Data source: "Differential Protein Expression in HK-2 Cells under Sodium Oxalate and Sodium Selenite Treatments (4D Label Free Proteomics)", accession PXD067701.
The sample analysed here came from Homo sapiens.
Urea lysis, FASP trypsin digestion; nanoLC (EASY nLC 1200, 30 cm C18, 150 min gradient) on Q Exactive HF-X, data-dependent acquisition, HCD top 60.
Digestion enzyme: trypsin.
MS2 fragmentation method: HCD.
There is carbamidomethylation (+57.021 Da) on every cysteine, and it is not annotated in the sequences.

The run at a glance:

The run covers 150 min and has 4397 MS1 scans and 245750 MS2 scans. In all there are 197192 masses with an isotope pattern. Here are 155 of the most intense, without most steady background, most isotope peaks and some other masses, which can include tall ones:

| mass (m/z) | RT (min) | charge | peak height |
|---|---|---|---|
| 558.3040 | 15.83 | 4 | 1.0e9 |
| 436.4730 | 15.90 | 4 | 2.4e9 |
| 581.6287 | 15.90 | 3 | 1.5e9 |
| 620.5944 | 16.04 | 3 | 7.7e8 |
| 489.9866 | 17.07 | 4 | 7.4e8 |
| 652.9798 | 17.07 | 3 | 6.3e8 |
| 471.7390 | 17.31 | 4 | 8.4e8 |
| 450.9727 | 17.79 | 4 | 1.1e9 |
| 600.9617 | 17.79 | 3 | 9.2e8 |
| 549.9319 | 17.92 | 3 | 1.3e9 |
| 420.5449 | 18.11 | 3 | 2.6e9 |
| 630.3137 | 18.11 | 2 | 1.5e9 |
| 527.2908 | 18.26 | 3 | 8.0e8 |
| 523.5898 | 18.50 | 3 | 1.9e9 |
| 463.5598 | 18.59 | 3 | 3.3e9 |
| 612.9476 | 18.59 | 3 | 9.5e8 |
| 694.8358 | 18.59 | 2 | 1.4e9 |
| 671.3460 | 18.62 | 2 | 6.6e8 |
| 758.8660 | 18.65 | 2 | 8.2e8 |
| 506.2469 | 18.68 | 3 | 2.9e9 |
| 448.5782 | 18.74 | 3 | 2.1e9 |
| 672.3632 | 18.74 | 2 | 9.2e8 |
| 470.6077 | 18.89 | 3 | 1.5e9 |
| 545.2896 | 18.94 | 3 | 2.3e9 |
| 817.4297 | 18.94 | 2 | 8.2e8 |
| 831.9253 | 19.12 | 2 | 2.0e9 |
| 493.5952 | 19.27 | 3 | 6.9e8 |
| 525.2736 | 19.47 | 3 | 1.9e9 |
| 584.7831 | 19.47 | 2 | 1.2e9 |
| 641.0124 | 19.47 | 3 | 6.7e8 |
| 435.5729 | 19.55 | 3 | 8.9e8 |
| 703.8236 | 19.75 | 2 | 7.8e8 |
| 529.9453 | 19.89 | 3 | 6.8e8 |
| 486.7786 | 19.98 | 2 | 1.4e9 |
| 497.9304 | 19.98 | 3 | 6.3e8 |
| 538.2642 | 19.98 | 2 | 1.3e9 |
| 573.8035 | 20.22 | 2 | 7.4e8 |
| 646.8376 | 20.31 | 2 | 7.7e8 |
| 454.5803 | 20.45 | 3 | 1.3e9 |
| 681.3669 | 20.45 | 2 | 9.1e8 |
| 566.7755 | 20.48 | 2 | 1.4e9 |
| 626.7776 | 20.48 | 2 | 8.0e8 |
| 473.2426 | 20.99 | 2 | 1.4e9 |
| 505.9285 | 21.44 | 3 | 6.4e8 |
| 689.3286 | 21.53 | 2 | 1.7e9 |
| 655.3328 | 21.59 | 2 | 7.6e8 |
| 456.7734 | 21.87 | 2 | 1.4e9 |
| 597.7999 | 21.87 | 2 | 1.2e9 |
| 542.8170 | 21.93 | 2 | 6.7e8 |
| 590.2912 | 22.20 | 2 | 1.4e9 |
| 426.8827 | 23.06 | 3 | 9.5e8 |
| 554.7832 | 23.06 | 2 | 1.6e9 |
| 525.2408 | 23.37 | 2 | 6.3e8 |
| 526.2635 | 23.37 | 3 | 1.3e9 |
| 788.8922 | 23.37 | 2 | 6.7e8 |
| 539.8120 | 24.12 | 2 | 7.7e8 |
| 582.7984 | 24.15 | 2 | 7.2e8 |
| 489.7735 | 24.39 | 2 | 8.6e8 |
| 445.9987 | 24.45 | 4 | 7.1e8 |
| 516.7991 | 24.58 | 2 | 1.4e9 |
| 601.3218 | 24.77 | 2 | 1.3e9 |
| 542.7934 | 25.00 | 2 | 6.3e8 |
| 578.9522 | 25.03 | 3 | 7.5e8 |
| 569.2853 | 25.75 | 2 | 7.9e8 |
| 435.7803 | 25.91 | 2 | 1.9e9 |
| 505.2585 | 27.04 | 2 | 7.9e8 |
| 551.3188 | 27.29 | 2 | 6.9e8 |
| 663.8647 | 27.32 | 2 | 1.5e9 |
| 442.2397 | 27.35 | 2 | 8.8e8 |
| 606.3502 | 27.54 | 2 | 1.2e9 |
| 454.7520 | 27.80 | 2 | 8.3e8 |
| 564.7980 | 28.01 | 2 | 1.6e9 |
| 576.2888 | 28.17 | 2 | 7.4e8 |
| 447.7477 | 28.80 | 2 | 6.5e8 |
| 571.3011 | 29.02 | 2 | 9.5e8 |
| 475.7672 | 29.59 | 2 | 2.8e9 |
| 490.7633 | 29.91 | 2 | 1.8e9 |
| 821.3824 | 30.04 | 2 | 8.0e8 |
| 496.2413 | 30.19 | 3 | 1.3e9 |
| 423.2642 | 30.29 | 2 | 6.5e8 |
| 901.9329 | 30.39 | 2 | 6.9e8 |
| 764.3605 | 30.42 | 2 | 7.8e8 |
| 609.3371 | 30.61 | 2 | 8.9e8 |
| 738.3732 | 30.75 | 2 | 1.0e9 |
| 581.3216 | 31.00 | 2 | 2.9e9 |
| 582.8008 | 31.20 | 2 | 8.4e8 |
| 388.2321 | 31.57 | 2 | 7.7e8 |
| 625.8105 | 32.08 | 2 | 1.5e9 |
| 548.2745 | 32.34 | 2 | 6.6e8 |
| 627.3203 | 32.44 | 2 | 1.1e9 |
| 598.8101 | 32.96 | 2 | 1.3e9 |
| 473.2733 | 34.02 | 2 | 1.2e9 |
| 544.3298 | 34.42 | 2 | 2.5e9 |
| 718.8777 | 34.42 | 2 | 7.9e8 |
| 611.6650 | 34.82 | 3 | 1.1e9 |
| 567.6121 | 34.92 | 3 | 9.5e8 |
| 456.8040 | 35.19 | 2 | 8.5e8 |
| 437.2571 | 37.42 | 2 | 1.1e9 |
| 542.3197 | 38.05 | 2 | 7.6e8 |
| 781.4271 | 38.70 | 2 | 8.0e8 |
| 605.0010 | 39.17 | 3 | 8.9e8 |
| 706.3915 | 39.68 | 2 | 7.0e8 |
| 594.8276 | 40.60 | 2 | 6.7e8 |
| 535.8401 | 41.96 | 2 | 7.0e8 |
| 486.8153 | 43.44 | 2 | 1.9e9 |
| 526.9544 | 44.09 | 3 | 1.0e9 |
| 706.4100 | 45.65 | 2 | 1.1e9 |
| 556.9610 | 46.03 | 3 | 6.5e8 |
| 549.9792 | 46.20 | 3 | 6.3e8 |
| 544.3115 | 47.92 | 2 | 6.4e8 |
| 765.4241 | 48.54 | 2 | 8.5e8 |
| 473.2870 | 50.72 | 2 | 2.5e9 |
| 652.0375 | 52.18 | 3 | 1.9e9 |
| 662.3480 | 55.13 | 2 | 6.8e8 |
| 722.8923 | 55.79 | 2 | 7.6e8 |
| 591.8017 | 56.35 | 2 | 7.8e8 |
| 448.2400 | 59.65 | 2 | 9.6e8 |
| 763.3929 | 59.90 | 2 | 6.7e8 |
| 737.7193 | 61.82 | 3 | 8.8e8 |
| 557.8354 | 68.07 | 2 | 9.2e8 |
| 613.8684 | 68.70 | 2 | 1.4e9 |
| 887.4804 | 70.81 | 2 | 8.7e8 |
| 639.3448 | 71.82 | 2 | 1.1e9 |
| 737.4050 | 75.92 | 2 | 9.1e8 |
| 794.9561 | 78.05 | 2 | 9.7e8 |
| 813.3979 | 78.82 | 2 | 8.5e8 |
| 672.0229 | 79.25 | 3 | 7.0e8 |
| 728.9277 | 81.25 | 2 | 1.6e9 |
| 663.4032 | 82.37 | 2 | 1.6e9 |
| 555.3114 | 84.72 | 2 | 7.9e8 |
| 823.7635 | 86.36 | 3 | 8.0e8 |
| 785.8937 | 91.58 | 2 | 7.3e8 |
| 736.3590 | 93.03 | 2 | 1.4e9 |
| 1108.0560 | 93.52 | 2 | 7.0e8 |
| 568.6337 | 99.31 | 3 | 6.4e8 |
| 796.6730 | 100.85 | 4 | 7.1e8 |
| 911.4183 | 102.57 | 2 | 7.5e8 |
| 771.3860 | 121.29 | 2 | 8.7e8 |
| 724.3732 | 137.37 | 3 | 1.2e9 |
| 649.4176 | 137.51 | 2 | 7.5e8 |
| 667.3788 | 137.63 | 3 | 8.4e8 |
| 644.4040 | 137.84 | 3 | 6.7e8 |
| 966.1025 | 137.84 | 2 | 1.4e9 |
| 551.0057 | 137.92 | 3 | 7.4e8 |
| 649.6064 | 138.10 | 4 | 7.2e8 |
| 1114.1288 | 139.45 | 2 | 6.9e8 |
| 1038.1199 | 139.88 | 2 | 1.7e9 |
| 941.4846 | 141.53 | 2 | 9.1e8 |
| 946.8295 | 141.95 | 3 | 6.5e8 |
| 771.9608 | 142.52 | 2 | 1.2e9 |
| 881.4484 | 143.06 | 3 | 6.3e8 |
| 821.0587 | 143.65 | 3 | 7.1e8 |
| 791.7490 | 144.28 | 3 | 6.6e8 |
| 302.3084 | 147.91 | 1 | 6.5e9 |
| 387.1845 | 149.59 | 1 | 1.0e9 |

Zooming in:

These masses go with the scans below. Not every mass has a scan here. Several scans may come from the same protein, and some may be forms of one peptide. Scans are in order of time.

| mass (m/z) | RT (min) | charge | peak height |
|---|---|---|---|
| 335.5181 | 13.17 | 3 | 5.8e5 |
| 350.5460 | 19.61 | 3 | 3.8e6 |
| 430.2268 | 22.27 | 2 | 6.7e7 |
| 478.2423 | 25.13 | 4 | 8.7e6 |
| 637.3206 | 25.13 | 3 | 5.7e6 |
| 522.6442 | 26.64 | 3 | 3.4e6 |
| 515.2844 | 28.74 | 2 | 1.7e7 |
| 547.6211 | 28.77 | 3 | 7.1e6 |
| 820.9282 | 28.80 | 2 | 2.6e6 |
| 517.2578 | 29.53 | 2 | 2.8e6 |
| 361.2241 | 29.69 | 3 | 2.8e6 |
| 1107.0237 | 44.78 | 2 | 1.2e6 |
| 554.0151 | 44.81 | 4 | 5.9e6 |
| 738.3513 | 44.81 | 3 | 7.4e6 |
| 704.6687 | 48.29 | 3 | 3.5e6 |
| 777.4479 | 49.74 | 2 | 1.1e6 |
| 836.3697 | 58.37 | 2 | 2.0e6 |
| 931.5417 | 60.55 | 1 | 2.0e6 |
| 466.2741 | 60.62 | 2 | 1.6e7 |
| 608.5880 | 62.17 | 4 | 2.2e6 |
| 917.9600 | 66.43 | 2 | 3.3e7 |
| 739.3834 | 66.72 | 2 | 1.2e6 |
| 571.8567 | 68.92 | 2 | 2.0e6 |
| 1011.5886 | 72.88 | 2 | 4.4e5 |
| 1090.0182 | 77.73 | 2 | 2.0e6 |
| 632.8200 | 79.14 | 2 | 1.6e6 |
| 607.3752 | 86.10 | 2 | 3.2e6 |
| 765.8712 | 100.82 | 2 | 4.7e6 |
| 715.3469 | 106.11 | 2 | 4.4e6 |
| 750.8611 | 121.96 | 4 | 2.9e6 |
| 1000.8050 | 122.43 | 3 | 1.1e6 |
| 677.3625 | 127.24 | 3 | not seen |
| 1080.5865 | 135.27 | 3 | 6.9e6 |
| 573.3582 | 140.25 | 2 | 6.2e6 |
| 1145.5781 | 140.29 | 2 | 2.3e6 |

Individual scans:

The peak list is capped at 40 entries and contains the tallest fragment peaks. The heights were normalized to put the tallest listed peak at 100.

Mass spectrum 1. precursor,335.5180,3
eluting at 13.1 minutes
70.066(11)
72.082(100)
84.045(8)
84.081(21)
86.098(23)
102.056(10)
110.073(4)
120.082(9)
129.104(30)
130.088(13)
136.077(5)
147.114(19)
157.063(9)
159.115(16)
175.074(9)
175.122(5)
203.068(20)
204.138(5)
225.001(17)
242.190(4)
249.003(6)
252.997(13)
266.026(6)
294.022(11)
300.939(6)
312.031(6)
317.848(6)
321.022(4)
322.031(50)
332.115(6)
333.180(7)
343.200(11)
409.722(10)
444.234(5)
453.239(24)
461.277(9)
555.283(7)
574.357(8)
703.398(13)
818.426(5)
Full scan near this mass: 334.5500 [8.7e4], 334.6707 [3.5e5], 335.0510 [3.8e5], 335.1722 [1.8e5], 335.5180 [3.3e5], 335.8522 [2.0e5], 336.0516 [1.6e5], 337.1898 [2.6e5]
Suggested sequence: VSLMCPLGK
ID confidence: high, 85%
Other candidates: none in contention
From: E3 SUMO-protein ligase PIAS2 (PIAS2, O75928) (or a close relative)
Explained peaks: 72.08 imm V; 129.10 y1-H2O; 453.24 y8++; 86.10 imm L/I; 84.08 imm K-NH3; 147.11 y1; 159.12 y3++; 130.09 y1-NH3; 70.07 imm P; 409.72 y7++; 204.14 y2; 444.23 y8-H2O++

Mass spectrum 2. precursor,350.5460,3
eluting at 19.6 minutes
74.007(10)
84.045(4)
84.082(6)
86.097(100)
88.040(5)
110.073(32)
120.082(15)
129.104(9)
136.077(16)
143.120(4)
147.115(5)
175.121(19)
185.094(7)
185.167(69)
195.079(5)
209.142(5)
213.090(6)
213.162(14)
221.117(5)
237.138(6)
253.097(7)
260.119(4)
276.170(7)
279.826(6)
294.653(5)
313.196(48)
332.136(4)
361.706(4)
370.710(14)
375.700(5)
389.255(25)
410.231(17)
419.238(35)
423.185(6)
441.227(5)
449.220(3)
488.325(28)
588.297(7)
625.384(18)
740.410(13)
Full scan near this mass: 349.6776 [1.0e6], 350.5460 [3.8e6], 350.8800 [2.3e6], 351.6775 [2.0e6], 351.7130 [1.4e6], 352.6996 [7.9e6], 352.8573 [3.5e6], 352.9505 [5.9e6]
Suggested sequence: LVPDHVITR
ID confidence: very high, 99%
Other candidates: none in contention
From: Adenylate kinase 4, mitochondrial (AK4, P27144)
Explained peaks: 86.10 imm L/I; 185.17 a2; 313.20 y5++; 419.24 y7++; 110.07 imm H; 488.33 y4; 389.26 y3; 175.12 y1; 625.38 y5; 410.23 y7-H2O++; 370.71 y6++; 213.16 b2; 740.41 y6; 253.10 internal-DH; 276.17 y2; 185.09 internal-PD-CO; 279.83 y7+++; 237.14 internal-HV; 213.09 internal-PD; 88.04 imm D; 209.14 internal-HV-CO; 361.71 y6-H2O++; 449.22 internal-VPDH

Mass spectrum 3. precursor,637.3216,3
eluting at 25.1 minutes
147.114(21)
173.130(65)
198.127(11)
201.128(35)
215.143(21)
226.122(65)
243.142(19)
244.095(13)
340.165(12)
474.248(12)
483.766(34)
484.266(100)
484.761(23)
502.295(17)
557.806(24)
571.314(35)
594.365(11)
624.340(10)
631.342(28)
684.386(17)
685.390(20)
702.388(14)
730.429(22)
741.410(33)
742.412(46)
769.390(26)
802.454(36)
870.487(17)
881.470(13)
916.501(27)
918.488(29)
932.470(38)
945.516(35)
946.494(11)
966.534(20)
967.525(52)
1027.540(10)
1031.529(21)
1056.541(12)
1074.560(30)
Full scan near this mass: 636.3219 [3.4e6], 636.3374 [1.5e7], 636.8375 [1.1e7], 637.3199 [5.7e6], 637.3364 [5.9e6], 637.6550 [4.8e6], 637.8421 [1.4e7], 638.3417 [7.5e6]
Suggested sequence: (ac)-SDKPDMAEIEKFDKSK
ID confidence: high, 90%
Other candidates: none in contention
From: Thymosin beta-4 (TMSB4X, P62328)
Explained peaks: 769.39 y13++; 147.11 y1; 881.47 y7; 624.34 y5

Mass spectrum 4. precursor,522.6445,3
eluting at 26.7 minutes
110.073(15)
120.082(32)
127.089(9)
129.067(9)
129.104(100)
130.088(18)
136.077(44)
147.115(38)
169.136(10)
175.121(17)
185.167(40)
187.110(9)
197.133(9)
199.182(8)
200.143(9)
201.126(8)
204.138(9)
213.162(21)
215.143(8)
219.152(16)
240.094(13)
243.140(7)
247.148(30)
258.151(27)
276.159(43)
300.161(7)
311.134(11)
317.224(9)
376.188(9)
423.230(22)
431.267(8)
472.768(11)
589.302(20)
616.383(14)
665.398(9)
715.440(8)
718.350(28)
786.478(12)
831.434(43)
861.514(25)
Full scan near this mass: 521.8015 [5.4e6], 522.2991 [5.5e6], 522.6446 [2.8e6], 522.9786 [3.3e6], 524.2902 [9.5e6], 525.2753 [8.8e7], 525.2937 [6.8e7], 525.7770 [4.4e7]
Suggested sequence: YKDVAKPVIELYK
ID confidence: low, 60%
Other candidates: none in contention
From: Adenylate kinase 4, mitochondrial (AK4, P27144), if the peptide is right
Explained peaks: 129.10 y1-H2O; 136.08 imm Y; 147.12 y1; 861.51 y7; 130.09 y1-NH3; 665.40 y5

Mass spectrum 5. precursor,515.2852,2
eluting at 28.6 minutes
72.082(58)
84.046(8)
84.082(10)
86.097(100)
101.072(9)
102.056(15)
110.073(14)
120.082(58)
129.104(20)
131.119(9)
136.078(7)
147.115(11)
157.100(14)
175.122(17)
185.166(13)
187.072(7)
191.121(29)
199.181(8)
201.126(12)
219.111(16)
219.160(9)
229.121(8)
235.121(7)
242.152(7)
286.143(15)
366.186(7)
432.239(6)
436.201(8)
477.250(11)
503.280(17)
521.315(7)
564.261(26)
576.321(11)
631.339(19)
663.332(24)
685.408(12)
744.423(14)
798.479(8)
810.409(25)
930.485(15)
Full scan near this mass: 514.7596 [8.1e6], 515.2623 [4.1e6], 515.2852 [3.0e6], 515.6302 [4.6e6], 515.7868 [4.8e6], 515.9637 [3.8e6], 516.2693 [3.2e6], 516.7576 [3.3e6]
Suggested sequence: VGELQAAWR
ID confidence: very high, 99%
Other candidates: none in contention
From: Versican core protein (VCAN, P13611)
Explained peaks: 86.10 imm L/I; 72.08 imm V; 129.10 a2; 631.34 y5; 503.28 y4; 175.12 y1; 930.49 y8; 102.06 imm E; 286.14 b3; 157.10 b2; 744.42 y6; 101.07 imm Q; 84.05 imm E-H2O; 187.07 internal-GE; 242.15 internal-LQ; 432.24 y3

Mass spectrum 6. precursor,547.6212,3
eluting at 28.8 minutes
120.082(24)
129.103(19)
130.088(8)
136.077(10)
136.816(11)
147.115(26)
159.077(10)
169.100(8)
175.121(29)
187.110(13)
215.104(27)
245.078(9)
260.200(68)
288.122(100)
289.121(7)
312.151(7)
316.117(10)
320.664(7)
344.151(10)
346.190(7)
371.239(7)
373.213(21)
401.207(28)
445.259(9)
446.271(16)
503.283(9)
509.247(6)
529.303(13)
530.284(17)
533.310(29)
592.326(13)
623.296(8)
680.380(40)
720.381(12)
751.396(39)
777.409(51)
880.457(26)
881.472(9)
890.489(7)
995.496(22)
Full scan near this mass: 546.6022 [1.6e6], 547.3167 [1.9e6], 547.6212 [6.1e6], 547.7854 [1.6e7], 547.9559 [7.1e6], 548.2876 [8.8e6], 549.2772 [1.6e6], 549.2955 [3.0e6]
Suggested sequence: SGHGGLNQLGGAFVNGR
ID confidence: very high, 99%
Other candidates: none in contention
From: Paired box protein Pax-8 (PAX8, Q06710)
Explained peaks: 777.41 y8; 680.38 y14++; 175.12 y1; 120.08 imm F; 592.33 y5; 720.38 y7; 445.26 y4; 623.30 b7; 312.15 b7++; 346.19 y3; 890.49 y9; 509.25 b6

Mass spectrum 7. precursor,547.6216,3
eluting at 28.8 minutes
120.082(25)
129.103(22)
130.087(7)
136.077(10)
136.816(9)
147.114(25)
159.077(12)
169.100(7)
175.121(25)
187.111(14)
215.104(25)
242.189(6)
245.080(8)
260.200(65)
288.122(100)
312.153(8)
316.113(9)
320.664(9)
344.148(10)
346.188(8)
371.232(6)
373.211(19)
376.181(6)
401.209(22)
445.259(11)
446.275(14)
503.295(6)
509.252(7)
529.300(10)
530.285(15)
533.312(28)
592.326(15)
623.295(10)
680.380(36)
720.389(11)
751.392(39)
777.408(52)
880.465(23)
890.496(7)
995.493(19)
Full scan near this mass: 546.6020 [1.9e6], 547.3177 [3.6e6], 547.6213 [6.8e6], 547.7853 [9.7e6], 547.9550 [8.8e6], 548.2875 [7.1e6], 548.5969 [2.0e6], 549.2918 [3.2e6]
Same precursor as scan 6 and at about the same time. Shared peaks include scan 6's b7++, y1, y3, y4, y5, y7, y8 and y9.
Suggested sequence: SGHGGLNQLGGAFVNGR
ID confidence: very high, 99%
Other candidates: none in contention
From: Paired box protein Pax-8 (PAX8, Q06710)
Explained peaks: 777.41 y8; 120.08 imm F; 175.12 y1; 592.33 y5; 720.39 y7; 445.26 y4; 623.30 b7; 312.15 b7++; 346.19 y3; 509.25 b6; 890.50 y9; 376.18 b8++

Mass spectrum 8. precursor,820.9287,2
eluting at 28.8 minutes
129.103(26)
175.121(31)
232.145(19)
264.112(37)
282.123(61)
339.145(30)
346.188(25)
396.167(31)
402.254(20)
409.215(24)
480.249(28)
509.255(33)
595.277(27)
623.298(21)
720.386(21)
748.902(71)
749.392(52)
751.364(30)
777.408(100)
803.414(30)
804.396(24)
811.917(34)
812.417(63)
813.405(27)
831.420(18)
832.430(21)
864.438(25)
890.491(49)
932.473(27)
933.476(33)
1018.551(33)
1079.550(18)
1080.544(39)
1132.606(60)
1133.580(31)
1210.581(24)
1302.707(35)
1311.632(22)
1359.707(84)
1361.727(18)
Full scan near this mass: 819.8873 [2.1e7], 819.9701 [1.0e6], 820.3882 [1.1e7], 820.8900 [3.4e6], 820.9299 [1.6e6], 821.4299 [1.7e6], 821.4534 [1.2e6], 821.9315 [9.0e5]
The same neutral mass as scan 7, at another charge and at about the same time. Recurring here: that scan's b6, b7, y1, y3, y7, y8 and y9.
Suggested sequence: SGHGGLNQLGGAFVNGR
ID confidence: very high, 99%
Other candidates: none in contention
From: Paired box protein Pax-8 (PAX8, Q06710)
Explained peaks: 777.41 y8; 748.90 y15++; 812.42 prec-NH3++; 282.12 b3; 1132.61 y11; 890.49 y9; 264.11 b3-H2O; 1302.71 y13; 811.92 prec-H2O++; 1018.55 y10; 509.26 b6; 175.12 y1; 396.17 b5; 339.15 b4; 751.36 b8; 864.44 b9; 346.19 y3; 623.30 b7; 720.39 y7; 232.15 y2

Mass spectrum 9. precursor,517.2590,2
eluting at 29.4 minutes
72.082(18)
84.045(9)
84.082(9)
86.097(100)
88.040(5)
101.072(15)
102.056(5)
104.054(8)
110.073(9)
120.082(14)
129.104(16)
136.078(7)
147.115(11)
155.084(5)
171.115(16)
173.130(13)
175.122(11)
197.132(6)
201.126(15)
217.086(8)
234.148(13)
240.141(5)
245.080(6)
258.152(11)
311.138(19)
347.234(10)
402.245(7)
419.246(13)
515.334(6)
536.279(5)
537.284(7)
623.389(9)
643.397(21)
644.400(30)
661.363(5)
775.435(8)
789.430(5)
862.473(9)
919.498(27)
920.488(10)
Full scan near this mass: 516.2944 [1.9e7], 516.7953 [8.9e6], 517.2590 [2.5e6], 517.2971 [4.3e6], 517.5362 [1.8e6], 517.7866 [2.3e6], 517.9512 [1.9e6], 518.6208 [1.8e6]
Suggested sequence: DEQEIPFR
ID confidence: low, 50%
Other candidates: none in contention
From: Coiled-coil domain-containing protein 137 (CCDC137, Q6PK04), if the peptide is right
Explained peaks: 86.10 imm L/I; 101.07 imm Q; 120.08 imm F; 419.25 y3; 258.15 y4-NH3++; 175.12 y1; 84.05 imm E-H2O; 217.09 a2; 245.08 b2; 102.06 imm E; 88.04 a1; 789.43 y6

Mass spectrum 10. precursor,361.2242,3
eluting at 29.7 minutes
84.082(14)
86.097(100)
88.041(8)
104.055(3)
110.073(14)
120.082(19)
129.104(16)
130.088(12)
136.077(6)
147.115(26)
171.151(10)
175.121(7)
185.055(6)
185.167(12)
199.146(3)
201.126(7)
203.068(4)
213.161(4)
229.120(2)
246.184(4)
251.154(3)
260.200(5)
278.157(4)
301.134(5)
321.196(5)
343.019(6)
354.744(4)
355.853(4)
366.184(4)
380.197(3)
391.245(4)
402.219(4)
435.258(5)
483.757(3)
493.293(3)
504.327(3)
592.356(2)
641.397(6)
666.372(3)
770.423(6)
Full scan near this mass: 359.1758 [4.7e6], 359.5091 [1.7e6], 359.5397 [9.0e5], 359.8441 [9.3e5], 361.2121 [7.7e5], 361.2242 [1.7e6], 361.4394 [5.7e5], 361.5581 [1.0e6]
Suggested sequence: IVVEHIIMK
ID confidence: very high, 99%
Other candidates: none in contention
From: Transmembrane protein 33 (TMEM33, P57088)
Explained peaks: 86.10 imm L/I; 147.12 y1; 129.10 y1-H2O; 84.08 imm K-NH3; 110.07 imm H; 130.09 y1-NH3; 185.17 a2; 171.15 internal-VV-CO; 201.13 internal-VE-CO; 770.42 y6; 641.40 y5; 435.26 y7++; 321.20 y5++; 278.16 y2; 366.18 internal-VEH; 391.25 y3; 213.16 b2; 380.20 internal-EHI; 504.33 y4; 251.15 internal-HI; 104.06 imm M; 199.15 internal-VV; 229.12 internal-VE

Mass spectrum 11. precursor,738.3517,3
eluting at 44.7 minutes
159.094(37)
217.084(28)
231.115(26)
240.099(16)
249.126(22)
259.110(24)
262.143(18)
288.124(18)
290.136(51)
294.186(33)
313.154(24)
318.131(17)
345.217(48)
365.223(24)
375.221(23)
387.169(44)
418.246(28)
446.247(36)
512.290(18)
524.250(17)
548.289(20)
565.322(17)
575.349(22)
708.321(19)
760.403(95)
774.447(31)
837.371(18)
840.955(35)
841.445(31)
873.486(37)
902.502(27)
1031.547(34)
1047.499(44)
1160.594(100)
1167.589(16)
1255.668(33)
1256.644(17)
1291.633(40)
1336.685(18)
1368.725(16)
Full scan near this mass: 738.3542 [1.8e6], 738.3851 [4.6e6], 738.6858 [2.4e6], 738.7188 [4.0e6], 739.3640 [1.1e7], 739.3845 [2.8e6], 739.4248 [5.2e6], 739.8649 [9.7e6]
Suggested sequence: TDAFSQHHLEPLECPFER
ID confidence: high, 90%
Other candidates: none in contention
From: Paired box protein Pax-8 (PAX8, Q06710)
Explained peaks: 1047.50 y8; 217.08 b2; 548.29 y4; 708.32 y5; 837.37 y6; 288.12 b3; 524.25 y8++

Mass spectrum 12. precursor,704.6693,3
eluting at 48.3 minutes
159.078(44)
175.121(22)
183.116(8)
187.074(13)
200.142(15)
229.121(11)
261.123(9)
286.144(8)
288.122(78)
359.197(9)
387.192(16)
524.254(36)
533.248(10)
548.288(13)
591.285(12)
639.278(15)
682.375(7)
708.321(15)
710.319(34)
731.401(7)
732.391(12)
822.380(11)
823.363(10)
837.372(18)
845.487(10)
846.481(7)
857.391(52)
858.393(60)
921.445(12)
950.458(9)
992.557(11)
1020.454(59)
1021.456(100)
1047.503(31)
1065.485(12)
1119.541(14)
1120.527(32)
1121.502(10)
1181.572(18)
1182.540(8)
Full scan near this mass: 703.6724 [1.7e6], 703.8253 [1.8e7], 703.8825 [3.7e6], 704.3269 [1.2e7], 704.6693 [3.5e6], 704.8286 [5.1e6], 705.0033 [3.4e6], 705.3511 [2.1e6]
Compared with scan 11, the neutral mass is about 101.05 Da lighter. Recurring here: scan 11's y4, y5, y6, y8 and y8++. Shifted by that mass: that scan's b3 to 187.07 (b2 here).
Suggested sequence: DAFSQHHLEPLECPFER
ID confidence: very high, 99%
Other candidates: none in contention
From: Paired box protein Pax-8 (PAX8, Q06710)
Explained peaks: 159.08 a2; 524.25 y8++; 1047.50 y8; 175.12 y1; 837.37 y6; 708.32 y5; 548.29 y4; 187.07 b2; 1065.49 b9; 822.38 b14-H2O++; 533.25 b9++; 823.36 b7; 950.46 y7

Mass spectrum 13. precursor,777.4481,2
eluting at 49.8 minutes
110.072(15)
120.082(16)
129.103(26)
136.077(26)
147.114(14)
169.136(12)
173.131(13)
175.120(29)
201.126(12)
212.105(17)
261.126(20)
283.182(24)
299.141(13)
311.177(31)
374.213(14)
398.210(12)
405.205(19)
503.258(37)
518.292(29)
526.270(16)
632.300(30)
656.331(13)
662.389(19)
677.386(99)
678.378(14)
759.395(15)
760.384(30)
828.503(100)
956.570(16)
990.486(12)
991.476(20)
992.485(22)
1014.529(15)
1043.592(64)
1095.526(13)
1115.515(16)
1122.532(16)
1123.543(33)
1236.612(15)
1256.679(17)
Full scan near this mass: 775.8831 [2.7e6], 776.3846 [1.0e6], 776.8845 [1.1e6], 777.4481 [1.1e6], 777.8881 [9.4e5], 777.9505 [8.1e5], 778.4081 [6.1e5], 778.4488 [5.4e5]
Suggested sequence: LSPGGVSQPLTASLAR
ID confidence: high, 90%
Other candidates: none in contention
From: Coiled-coil domain-containing protein 137 (CCDC137, Q6PK04)
Explained peaks: 828.50 y8; 677.39 y14++; 1043.59 y10; 311.18 internal-PGGV; 175.12 y1; 212.11 internal-PGG; 526.27 internal-PGGVSQ; 956.57 y9; 299.14 internal-SPGG; 173.13 a2; 398.21 internal-PGGVS; 201.13 b2

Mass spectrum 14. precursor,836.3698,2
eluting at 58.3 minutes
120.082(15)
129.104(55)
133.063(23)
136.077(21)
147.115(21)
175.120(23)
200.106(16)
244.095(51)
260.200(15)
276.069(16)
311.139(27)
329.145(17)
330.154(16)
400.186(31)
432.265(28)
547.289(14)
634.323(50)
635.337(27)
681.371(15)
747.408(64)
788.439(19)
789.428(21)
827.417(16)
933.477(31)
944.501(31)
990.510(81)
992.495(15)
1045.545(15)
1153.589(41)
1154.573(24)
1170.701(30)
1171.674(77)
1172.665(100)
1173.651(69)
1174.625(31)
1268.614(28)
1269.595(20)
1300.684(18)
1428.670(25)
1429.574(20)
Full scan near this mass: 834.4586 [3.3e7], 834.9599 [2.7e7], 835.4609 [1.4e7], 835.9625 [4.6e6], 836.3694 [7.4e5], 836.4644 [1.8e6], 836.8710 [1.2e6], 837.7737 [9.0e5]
Suggested sequence: DQCDYGWLSDASVR
ID confidence: very high, 99%
Other candidates: none in contention
From: Versican core protein (VCAN, P13611)
Explained peaks: 990.51 y9; 747.41 y7; 244.10 b2; 634.32 y6; 1153.59 y10; 933.48 y8; 1268.61 y11; 432.27 y4; 175.12 y1; 136.08 imm Y; 547.29 y5

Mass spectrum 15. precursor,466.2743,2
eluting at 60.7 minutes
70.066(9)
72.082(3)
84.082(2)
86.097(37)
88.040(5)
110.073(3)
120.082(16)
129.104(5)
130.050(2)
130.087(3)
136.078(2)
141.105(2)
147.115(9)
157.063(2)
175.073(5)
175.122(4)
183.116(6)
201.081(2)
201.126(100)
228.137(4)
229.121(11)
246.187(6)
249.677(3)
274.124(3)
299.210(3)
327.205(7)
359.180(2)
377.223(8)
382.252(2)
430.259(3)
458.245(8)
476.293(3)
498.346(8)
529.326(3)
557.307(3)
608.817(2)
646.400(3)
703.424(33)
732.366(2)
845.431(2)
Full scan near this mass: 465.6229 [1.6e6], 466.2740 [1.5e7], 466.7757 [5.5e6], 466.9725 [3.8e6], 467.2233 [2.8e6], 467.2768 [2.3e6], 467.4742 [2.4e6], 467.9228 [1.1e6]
Suggested sequence: DLGGLVMVK
ID confidence: very high, 99%
Other candidates: none in contention
From: Nicotinate-nucleotide pyrophosphorylase [carboxylating] (QPRT, Q15274)
Explained peaks: 201.13 a2; 86.10 imm L/I; 703.42 y7; 229.12 b2; 147.12 y1; 377.22 y3; 327.21 internal-GGLV; 246.19 y2; 129.10 y1-H2O; 88.04 a1; 228.14 internal-LGG; 476.29 y4; 646.40 y6; 130.09 y1-NH3; 72.08 imm V; 84.08 imm K-NH3

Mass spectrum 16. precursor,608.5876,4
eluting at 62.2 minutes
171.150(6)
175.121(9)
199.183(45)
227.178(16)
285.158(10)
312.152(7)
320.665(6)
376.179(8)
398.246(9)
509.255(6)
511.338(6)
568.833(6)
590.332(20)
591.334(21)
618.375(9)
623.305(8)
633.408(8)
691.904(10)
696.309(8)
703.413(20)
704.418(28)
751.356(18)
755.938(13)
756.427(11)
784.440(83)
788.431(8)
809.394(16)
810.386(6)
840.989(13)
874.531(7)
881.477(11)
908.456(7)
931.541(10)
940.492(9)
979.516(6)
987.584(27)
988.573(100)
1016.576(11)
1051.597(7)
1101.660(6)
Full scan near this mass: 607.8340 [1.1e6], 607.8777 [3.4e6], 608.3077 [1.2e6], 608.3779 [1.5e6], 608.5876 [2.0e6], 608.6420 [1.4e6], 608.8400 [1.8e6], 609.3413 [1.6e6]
Compared with scan 7, the neutral mass is about 790.48 Da heavier. Recurring here: scan 7's b6, b7, b7++, b8++ and y1.
Suggested sequence: SGHGGLNQLGGAFVNGRPLPEVVR
ID confidence: high, 90%
Other candidates: none in contention
From: Paired box protein Pax-8 (PAX8, Q06710)
Explained peaks: 784.44 y15++; 751.36 b8; 755.94 y14++; 840.99 y16++; 285.16 internal-GLN; 691.90 y12++; 175.12 y1; 618.38 y11++; 376.18 b8++; 623.31 b7; 908.46 b19-NH3++; 312.15 b7++; 568.83 y10++; 509.26 b6

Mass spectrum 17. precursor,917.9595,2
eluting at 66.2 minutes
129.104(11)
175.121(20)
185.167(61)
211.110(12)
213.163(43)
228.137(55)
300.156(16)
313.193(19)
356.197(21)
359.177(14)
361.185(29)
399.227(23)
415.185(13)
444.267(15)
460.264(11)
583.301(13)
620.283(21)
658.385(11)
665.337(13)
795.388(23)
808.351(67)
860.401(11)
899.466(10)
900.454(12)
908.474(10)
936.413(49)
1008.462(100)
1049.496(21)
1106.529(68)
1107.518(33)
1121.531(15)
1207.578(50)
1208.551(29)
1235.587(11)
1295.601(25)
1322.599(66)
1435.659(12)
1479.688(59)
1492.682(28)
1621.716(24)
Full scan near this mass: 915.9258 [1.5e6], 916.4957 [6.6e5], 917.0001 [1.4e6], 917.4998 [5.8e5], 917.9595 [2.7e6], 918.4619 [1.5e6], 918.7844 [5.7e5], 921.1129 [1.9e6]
Suggested sequence: VQQPFNLPMDSCVATK
ID confidence: high, 90%
Other candidates: none in contention
From: Paired box protein Pax-8 (PAX8, Q06710)
Explained peaks: 1008.46 y9; 1479.69 y13; 228.14 b2; 795.39 y14-H2O++; 356.20 b3; 1121.53 y10; 359.18 internal-PFN; 665.34 y6; 583.30 b5-NH3; 211.11 b2-NH3; 1235.59 y11; 129.10 y1-H2O
Likely also present: VIEGLDTGLQGMCVGER, 2+, precursor 917.46. Ions: 175.12 y1; 213.16 b2; 361.19 y3; 399.23 b4; 808.35 y7; 936.41 y8; 1049.50 y9; 1322.60 y12

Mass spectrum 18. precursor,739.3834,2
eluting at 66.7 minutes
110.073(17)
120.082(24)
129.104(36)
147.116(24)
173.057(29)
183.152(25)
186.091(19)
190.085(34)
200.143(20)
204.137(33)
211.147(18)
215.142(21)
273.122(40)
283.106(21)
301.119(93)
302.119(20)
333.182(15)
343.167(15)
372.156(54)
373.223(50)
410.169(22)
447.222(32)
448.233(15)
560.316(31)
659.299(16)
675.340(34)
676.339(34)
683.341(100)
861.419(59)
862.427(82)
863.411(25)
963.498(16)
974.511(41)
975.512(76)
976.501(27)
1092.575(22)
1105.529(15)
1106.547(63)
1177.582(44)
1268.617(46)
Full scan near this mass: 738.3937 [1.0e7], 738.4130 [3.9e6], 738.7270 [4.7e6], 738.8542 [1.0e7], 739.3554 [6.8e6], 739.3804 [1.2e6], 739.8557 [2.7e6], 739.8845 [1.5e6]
Suggested sequence: SANIEFQMALPEK
ID confidence: high, 90%
Other candidates: none in contention
From: AT-rich interactive domain-containing protein 4B (ARID4B, Q4LE39)
Explained peaks: 273.12 b3; 129.10 y1-H2O; 120.08 imm F; 147.12 y1; 963.50 y8; 1105.53 b10

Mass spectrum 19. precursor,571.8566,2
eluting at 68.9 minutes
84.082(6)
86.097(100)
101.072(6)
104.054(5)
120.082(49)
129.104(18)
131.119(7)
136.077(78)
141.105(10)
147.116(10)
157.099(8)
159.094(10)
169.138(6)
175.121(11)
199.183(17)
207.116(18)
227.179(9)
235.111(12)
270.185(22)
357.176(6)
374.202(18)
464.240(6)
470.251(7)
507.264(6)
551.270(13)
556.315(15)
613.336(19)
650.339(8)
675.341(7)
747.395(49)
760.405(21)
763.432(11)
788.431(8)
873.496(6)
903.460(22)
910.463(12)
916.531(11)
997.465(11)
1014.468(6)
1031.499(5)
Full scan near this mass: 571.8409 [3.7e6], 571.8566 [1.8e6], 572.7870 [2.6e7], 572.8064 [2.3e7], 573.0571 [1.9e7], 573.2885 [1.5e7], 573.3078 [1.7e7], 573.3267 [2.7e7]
Suggested sequence: none found

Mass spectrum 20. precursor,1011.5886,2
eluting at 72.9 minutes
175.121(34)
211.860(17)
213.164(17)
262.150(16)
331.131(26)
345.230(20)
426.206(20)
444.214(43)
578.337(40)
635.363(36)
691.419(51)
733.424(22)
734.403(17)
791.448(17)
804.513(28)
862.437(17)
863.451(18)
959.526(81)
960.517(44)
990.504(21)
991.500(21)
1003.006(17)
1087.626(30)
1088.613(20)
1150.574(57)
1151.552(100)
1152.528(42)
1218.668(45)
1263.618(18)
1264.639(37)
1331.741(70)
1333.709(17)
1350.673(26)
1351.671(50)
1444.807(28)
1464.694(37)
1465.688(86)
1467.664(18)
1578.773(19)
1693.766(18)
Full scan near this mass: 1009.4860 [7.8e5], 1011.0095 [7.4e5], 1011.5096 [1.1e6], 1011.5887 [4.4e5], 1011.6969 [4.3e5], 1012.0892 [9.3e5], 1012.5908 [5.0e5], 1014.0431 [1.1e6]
Relative to scan 10, this peptide measures about 940.51 Da heavier. Recurring here: scan 10's b2. Shifted by that mass, divided by the ion's charge: scan 10's y1 to 1087.63 (y9 here), y2 to 1218.67 (y10 here), y3 to 1331.74 (y11 here), y4 to 1444.81 (y12 here), y5++ to 791.45 (y13++ here).
Suggested sequence: IVVEHIIMKPACPLFVR
ID confidence: high, 90%
Other candidates: none in contention
From: Transmembrane protein 33 (TMEM33, P57088)
Explained peaks: 959.53 y8; 1331.74 y11; 691.42 b6; 1218.67 y10; 578.34 b5; 175.12 y1; 1087.63 y9; 1444.81 y12; 804.51 b7; 213.16 b2; 791.45 y13++

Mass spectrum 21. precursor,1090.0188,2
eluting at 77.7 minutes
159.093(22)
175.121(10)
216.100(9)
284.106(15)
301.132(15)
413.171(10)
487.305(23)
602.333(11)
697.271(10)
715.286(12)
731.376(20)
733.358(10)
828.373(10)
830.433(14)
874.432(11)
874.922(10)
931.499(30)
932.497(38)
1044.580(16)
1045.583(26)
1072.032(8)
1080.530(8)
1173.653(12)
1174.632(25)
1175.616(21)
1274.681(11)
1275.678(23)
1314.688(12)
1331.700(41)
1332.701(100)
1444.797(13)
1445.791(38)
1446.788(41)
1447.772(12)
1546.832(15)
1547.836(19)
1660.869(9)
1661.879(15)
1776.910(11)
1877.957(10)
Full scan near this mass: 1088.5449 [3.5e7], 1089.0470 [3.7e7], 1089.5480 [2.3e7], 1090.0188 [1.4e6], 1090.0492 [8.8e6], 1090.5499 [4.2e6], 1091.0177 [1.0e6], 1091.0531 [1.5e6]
Suggested sequence: ADTTPNGPQGAGAVQFMMTNK(carb)
ID confidence: low, 40%
Other candidates: none in contention
From: Transmembrane protein 33 (TMEM33, P57088), if the peptide is right
Explained peaks: none made

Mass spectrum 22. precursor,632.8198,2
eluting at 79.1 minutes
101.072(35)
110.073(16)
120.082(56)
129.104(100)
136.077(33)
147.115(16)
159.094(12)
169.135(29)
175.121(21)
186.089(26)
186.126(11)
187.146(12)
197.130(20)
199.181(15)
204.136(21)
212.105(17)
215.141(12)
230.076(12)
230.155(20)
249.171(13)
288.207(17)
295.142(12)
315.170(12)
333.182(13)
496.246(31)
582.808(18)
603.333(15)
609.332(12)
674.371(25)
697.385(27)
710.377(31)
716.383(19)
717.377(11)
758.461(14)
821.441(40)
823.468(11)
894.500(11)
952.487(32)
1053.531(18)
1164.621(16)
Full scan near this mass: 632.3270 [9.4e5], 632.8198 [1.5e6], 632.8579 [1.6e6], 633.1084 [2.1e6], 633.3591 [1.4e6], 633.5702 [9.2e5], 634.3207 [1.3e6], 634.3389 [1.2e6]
Suggested sequence: NPTMFAWEIR
ID confidence: very high, 99%
Other candidates: none in contention
From: Paired box protein Pax-8 (PAX8, Q06710) (or a close relative)
Explained peaks: 120.08 imm F; 821.44 y6; 952.49 y7; 674.37 y5; 175.12 y1; 1053.53 y8; 288.21 y2; 212.11 b2; 603.33 y4; 159.09 imm W; 295.14 b3-H2O

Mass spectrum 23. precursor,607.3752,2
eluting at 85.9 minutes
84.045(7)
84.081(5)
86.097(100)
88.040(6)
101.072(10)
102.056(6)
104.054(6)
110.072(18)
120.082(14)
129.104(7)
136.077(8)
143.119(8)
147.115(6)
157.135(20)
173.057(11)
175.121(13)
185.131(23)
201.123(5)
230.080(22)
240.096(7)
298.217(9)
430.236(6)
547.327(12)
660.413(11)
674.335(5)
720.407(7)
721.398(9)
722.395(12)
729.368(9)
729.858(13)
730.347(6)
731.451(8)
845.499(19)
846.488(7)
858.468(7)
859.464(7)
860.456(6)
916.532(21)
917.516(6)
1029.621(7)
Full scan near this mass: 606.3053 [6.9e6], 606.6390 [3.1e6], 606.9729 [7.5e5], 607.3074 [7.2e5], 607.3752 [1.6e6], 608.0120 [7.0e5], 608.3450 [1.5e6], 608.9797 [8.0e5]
Suggested sequence: ALLANALTSALR
ID confidence: very high, 99%
Other candidates: none in contention
From: Transmembrane protein 33 (TMEM33, P57088)
Explained peaks: 86.10 imm L/I; 185.13 b2; 916.53 y9; 157.14 a2; 845.50 y8; 175.12 y1; 547.33 y5; 660.41 y6; 298.22 b3; 731.45 y7; 1029.62 y10

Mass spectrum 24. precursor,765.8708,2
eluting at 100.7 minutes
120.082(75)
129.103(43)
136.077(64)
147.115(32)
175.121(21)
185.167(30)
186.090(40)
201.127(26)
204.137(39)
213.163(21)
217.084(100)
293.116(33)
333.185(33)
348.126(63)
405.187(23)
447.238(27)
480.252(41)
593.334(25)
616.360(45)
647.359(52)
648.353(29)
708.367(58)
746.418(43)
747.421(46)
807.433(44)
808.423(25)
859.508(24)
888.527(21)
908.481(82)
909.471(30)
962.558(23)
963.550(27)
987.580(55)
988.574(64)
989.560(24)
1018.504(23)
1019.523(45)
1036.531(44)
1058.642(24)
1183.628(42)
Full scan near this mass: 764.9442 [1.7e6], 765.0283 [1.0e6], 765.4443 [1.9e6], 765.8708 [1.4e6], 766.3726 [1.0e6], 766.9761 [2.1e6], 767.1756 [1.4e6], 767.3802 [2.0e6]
Suggested sequence: TDMFQTVDLFEGK
ID confidence: very high, 99%
Other candidates: none in contention
From: Transgelin (TAGLN, Q01995)
Explained peaks: 217.08 b2; 908.48 y8; 120.08 imm F; 348.13 b3; 708.37 y6; 1019.52 y9-NH3; 807.43 y7; 1036.53 y9; 129.10 y1-H2O; 1183.63 y10; 480.25 y4; 204.14 y2; 333.19 y3; 147.12 y1; 201.13 internal-TV; 593.33 y5

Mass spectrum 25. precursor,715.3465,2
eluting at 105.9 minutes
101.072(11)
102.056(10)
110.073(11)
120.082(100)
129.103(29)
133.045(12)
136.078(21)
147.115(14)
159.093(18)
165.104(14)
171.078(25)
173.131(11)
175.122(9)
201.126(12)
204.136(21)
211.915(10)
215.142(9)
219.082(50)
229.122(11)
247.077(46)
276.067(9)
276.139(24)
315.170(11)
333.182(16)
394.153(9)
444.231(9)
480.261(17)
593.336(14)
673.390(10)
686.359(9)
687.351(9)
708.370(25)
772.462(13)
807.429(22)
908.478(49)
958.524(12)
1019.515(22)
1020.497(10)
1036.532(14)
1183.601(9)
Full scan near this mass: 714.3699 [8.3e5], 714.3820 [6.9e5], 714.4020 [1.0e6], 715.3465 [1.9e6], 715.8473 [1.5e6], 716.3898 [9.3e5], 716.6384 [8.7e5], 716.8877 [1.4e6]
Against scan 24, the neutral mass is about 101.05 Da lighter. Recurring here: that scan's y1, y2, y3, y5, y6, y7, y8 and y9. Shifted by that mass: scan 24's b3 to 247.08 (b2 here).
Suggested sequence: DMFQTVDLFEGK
ID confidence: very high, 99%
Other candidates: none in contention
From: Transgelin (TAGLN, Q01995)
Explained peaks: 120.08 imm F; 219.08 a2; 908.48 y8; 247.08 b2; 129.10 y1-H2O; 708.37 y6; 276.14 internal-FQ; 807.43 y7; 1019.52 y9-NH3; 204.14 y2; 333.18 y3; 1036.53 y9; 147.12 y1; 593.34 y5; 201.13 internal-TV; 229.12 internal-DL; 101.07 imm Q; 315.17 y3-H2O; 173.13 internal-TV-CO; 102.06 imm E; 394.15 b3; 1183.60 y10

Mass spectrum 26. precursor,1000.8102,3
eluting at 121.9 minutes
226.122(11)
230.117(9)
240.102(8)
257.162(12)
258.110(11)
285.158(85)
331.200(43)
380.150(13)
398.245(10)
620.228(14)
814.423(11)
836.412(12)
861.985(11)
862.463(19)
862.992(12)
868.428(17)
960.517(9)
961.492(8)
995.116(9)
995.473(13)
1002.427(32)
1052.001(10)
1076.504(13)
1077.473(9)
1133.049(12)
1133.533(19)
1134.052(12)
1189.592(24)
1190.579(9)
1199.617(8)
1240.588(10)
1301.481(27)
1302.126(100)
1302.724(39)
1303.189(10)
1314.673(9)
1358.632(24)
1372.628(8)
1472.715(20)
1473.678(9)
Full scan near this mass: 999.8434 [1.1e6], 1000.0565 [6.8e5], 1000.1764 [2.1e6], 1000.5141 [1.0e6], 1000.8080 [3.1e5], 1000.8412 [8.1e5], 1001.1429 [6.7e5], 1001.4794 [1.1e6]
Suggested sequence: QETYDVYCYVDHLDGDVFHLTVPSK
ID confidence: low, 60%
Other candidates: none in contention
From: Versican core protein (VCAN, P13611), if the peptide is right
Explained peaks: 331.20 y3; 620.23 b5-NH3; 1133.05 y19++; 258.11 b2; 230.12 a2; 995.12 prec-NH3+++; 1314.67 y12; 240.10 b2-H2O

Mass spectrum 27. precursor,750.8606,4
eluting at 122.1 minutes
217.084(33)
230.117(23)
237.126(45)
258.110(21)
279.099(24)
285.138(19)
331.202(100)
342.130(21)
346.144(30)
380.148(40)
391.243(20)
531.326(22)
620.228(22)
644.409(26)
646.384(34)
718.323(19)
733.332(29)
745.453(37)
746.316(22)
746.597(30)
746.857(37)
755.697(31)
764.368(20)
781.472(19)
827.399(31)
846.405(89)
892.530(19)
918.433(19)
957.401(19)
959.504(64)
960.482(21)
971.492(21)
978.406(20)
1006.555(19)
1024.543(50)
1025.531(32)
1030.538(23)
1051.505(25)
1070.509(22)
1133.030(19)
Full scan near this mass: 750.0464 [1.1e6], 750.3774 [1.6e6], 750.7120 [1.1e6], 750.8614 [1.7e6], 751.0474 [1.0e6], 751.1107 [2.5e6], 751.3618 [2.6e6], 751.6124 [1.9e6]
Suggested sequence: QETYDVYCYVDHLDGDVFHLTVPSK
ID confidence: high, 90%
Other candidates: none in contention
From: Versican core protein (VCAN, P13611)
Explained peaks: 331.20 y3; 380.15 internal-TYD; 755.70 y19+++; 746.60 prec-NH3++++; 644.41 y6; 1051.51 y18++; 230.12 a2; 620.23 b5-NH3; 971.49 y17++; 342.13 b3-NH3; 258.11 b2; 978.41 b16-H2O++; 1133.03 y19++; 781.47 y7

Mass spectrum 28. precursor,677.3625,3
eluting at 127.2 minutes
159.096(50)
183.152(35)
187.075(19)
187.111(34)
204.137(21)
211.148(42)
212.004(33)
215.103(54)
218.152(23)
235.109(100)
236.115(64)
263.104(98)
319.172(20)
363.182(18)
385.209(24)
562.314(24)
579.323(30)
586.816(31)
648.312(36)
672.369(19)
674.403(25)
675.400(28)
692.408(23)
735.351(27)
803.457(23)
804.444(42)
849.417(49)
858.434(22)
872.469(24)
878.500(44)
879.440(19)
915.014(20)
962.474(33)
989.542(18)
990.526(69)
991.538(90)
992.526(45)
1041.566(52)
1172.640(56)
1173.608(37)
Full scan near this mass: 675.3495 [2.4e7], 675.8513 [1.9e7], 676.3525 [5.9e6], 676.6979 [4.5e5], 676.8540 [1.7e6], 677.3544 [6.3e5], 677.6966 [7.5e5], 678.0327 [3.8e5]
Suggested sequence: GEQGLYPLPLLNSTLDDGK
ID confidence: high, 90%
Other candidates: none in contention
From: Paired box protein Pax-8 (PAX8, Q06710)
Explained peaks: 648.31 y6; 187.11 y2-NH3; 962.47 y9; 586.82 y11++; 735.35 y7; 858.43 b8; 204.14 y2; 187.08 b2

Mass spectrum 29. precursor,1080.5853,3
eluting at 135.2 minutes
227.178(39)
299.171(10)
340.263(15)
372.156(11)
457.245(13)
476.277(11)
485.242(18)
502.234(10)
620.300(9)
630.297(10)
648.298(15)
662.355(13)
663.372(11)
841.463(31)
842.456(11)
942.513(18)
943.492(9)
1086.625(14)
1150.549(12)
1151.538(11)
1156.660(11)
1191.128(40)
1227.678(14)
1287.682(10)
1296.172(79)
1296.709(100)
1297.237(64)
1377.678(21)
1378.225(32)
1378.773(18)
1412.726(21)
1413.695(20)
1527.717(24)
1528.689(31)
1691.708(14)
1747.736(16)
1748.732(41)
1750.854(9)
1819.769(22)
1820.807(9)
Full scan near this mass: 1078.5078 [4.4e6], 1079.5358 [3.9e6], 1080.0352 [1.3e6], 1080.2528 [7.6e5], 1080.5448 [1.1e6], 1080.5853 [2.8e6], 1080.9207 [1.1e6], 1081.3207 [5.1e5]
Suggested sequence: GEQGLYPLPLLNSTLDDGKATLTPSNTPLGR as its M+1 isotope
ID confidence: low, 45%
Other candidates: none in contention
From: Paired box protein Pax-8 (PAX8, Q06710), if the peptide is right
Explained peaks: 841.46 y8; 942.51 y9; 485.24 b5; 648.30 b6; 1227.68 y12; 457.25 a5; 372.16 b4; 1156.66 y11; 630.30 b6-H2O

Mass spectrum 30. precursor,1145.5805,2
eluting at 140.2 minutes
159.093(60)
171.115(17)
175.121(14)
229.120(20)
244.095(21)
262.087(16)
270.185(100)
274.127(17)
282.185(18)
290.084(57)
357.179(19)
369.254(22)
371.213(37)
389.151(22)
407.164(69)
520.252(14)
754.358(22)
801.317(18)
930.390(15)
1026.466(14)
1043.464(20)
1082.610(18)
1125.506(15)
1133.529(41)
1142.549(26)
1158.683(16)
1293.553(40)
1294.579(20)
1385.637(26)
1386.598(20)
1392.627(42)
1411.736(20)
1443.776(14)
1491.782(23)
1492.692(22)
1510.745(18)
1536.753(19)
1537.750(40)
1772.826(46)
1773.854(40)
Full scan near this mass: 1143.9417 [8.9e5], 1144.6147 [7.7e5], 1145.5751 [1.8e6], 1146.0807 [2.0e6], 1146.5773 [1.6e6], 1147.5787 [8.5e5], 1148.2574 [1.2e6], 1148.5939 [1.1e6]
Suggested sequence: ALWFPALVVCPDCSDEIAVK
ID confidence: high, 90%
Other candidates: none in contention
From: AT-rich interactive domain-containing protein 4B (ARID4B, Q4LE39)
Explained peaks: 159.09 imm W; 1392.63 y12; 1133.53 y10; 1293.55 y11; 371.21 b3; 282.19 internal-PAL

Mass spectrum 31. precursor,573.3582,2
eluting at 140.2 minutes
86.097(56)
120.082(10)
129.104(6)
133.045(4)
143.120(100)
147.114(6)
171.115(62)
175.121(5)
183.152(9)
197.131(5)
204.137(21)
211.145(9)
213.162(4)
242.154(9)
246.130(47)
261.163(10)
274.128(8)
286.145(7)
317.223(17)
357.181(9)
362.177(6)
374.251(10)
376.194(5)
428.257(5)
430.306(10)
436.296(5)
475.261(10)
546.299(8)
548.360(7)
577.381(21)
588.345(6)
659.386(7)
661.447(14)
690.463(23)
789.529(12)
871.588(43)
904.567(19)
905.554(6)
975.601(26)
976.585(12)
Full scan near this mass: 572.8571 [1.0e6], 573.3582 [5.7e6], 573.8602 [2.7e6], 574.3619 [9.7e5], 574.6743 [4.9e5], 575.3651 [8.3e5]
Suggested sequence: ALGDVFLLIGK
ID confidence: very high, 98%
Other candidates: none in contention
From: Endoplasmic reticulum membrane-associated RNA degradation protein (ERMARD, Q5T6L9)
Explained peaks: 86.10 imm L/I; 690.46 y6; 204.14 y2; 904.57 y8; 317.22 y3; 789.53 y7; 120.08 imm F; 374.25 internal-FLL; 475.26 internal-DVFL; 430.31 y4; 242.15 b3; 357.18 b4; 286.15 internal-LGD; 129.10 y1-H2O; 362.18 internal-DVF; 147.11 y1

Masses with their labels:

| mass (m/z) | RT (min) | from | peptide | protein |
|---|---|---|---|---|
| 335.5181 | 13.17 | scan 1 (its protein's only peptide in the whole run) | VSLMCPLGK | PIAS2 (or a close relative) (rests on one peptide) |
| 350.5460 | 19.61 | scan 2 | LVPDHVITR | AK4 |
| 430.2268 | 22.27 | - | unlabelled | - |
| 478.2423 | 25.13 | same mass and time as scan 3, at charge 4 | (ac)-SDKPDMAEIEKFDKSK | TMSB4X |
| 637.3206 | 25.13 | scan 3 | (ac)-SDKPDMAEIEKFDKSK | TMSB4X |
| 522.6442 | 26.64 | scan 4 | YKDVAKPVIELYK (uncertain) | AK4, if the peptide is right |
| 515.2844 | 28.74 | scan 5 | VGELQAAWR | VCAN |
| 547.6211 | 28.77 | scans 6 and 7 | SGHGGLNQLGGAFVNGR | PAX8 |
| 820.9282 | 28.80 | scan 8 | SGHGGLNQLGGAFVNGR | PAX8 |
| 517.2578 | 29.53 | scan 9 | DEQEIPFR (uncertain) | CCDC137, if the peptide is right |
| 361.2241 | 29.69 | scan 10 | IVVEHIIMK | TMEM33 |
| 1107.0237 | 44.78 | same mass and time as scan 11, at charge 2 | TDAFSQHHLEPLECPFER | PAX8 |
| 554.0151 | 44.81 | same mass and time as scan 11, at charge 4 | TDAFSQHHLEPLECPFER | PAX8 |
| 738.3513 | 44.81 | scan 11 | TDAFSQHHLEPLECPFER | PAX8 |
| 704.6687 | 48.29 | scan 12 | DAFSQHHLEPLECPFER | PAX8 |
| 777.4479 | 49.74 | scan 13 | LSPGGVSQPLTASLAR | CCDC137 |
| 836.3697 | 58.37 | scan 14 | DQCDYGWLSDASVR | VCAN |
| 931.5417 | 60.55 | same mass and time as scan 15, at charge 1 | DLGGLVMVK | QPRT |
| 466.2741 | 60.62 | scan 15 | DLGGLVMVK | QPRT |
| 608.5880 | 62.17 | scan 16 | SGHGGLNQLGGAFVNGRPLPEVVR | PAX8 |
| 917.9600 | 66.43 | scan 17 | VQQPFNLPMDSCVATK | PAX8 |
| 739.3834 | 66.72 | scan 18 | SANIEFQMALPEK | ARID4B |
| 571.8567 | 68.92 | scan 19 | unlabelled | - |
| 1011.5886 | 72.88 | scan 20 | IVVEHIIMKPACPLFVR | TMEM33 |
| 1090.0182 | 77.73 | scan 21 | ADTTPNGPQGAGAVQFMMTNK(carb) (only a guess) | TMEM33, if the peptide is right |
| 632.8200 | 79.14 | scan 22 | NPTMFAWEIR | PAX8 (or a close relative) |
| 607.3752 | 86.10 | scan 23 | ALLANALTSALR | TMEM33 |
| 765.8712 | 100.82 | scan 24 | TDMFQTVDLFEGK | TAGLN |
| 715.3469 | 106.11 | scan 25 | DMFQTVDLFEGK | TAGLN |
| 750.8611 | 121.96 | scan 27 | QETYDVYCYVDHLDGDVFHLTVPSK | VCAN |
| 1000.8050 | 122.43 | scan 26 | QETYDVYCYVDHLDGDVFHLTVPSK (uncertain) | VCAN, if the peptide is right |
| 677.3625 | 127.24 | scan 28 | GEQGLYPLPLLNSTLDDGK | PAX8 |
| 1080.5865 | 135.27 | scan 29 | GEQGLYPLPLLNSTLDDGKATLTPSNTPLGR as its M+1 isotope (only a guess) | PAX8, if the peptide is right |
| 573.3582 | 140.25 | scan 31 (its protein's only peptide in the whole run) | ALGDVFLLIGK | ERMARD (rests on one peptide) |
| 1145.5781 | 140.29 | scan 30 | ALWFPALVVCPDCSDEIAVK | ARID4B |

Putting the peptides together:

- Scans 5, 14 and 27: 3 peptides of Versican core protein (VCAN, P13611). These scans cover residues 236-260, 280-288 and 292-305 of its 3396 residues. Scan 26 may belong here too.
- Scans 6, 7, 8, 11, 12, 16, 17, 22 and 28: 7 peptides of Paired box protein Pax-8 (PAX8, Q06710). These scans cover residues 8-31, 99-108, 136-151, 225-242 and 257-275 of its 450 residues. 1 of the peptides could also come from a close relative. Scan 29 may belong here too.
- Scans 10, 20 and 23: 3 peptides of Transmembrane protein 33 (TMEM33, P57088). These scans cover residues 58-69 and 213-229 of its 247 residues. Scan 21 may belong here too.
- Scans 18 and 30: 2 peptides of AT-rich interactive domain-containing protein 4B (ARID4B, Q4LE39). These scans cover residues 189-208 and 399-411 of its 1312 residues.
- Scans 24 and 25: 2 peptides of Transgelin (TAGLN, Q01995). These scans cover residues 109-121 of its 201 residues.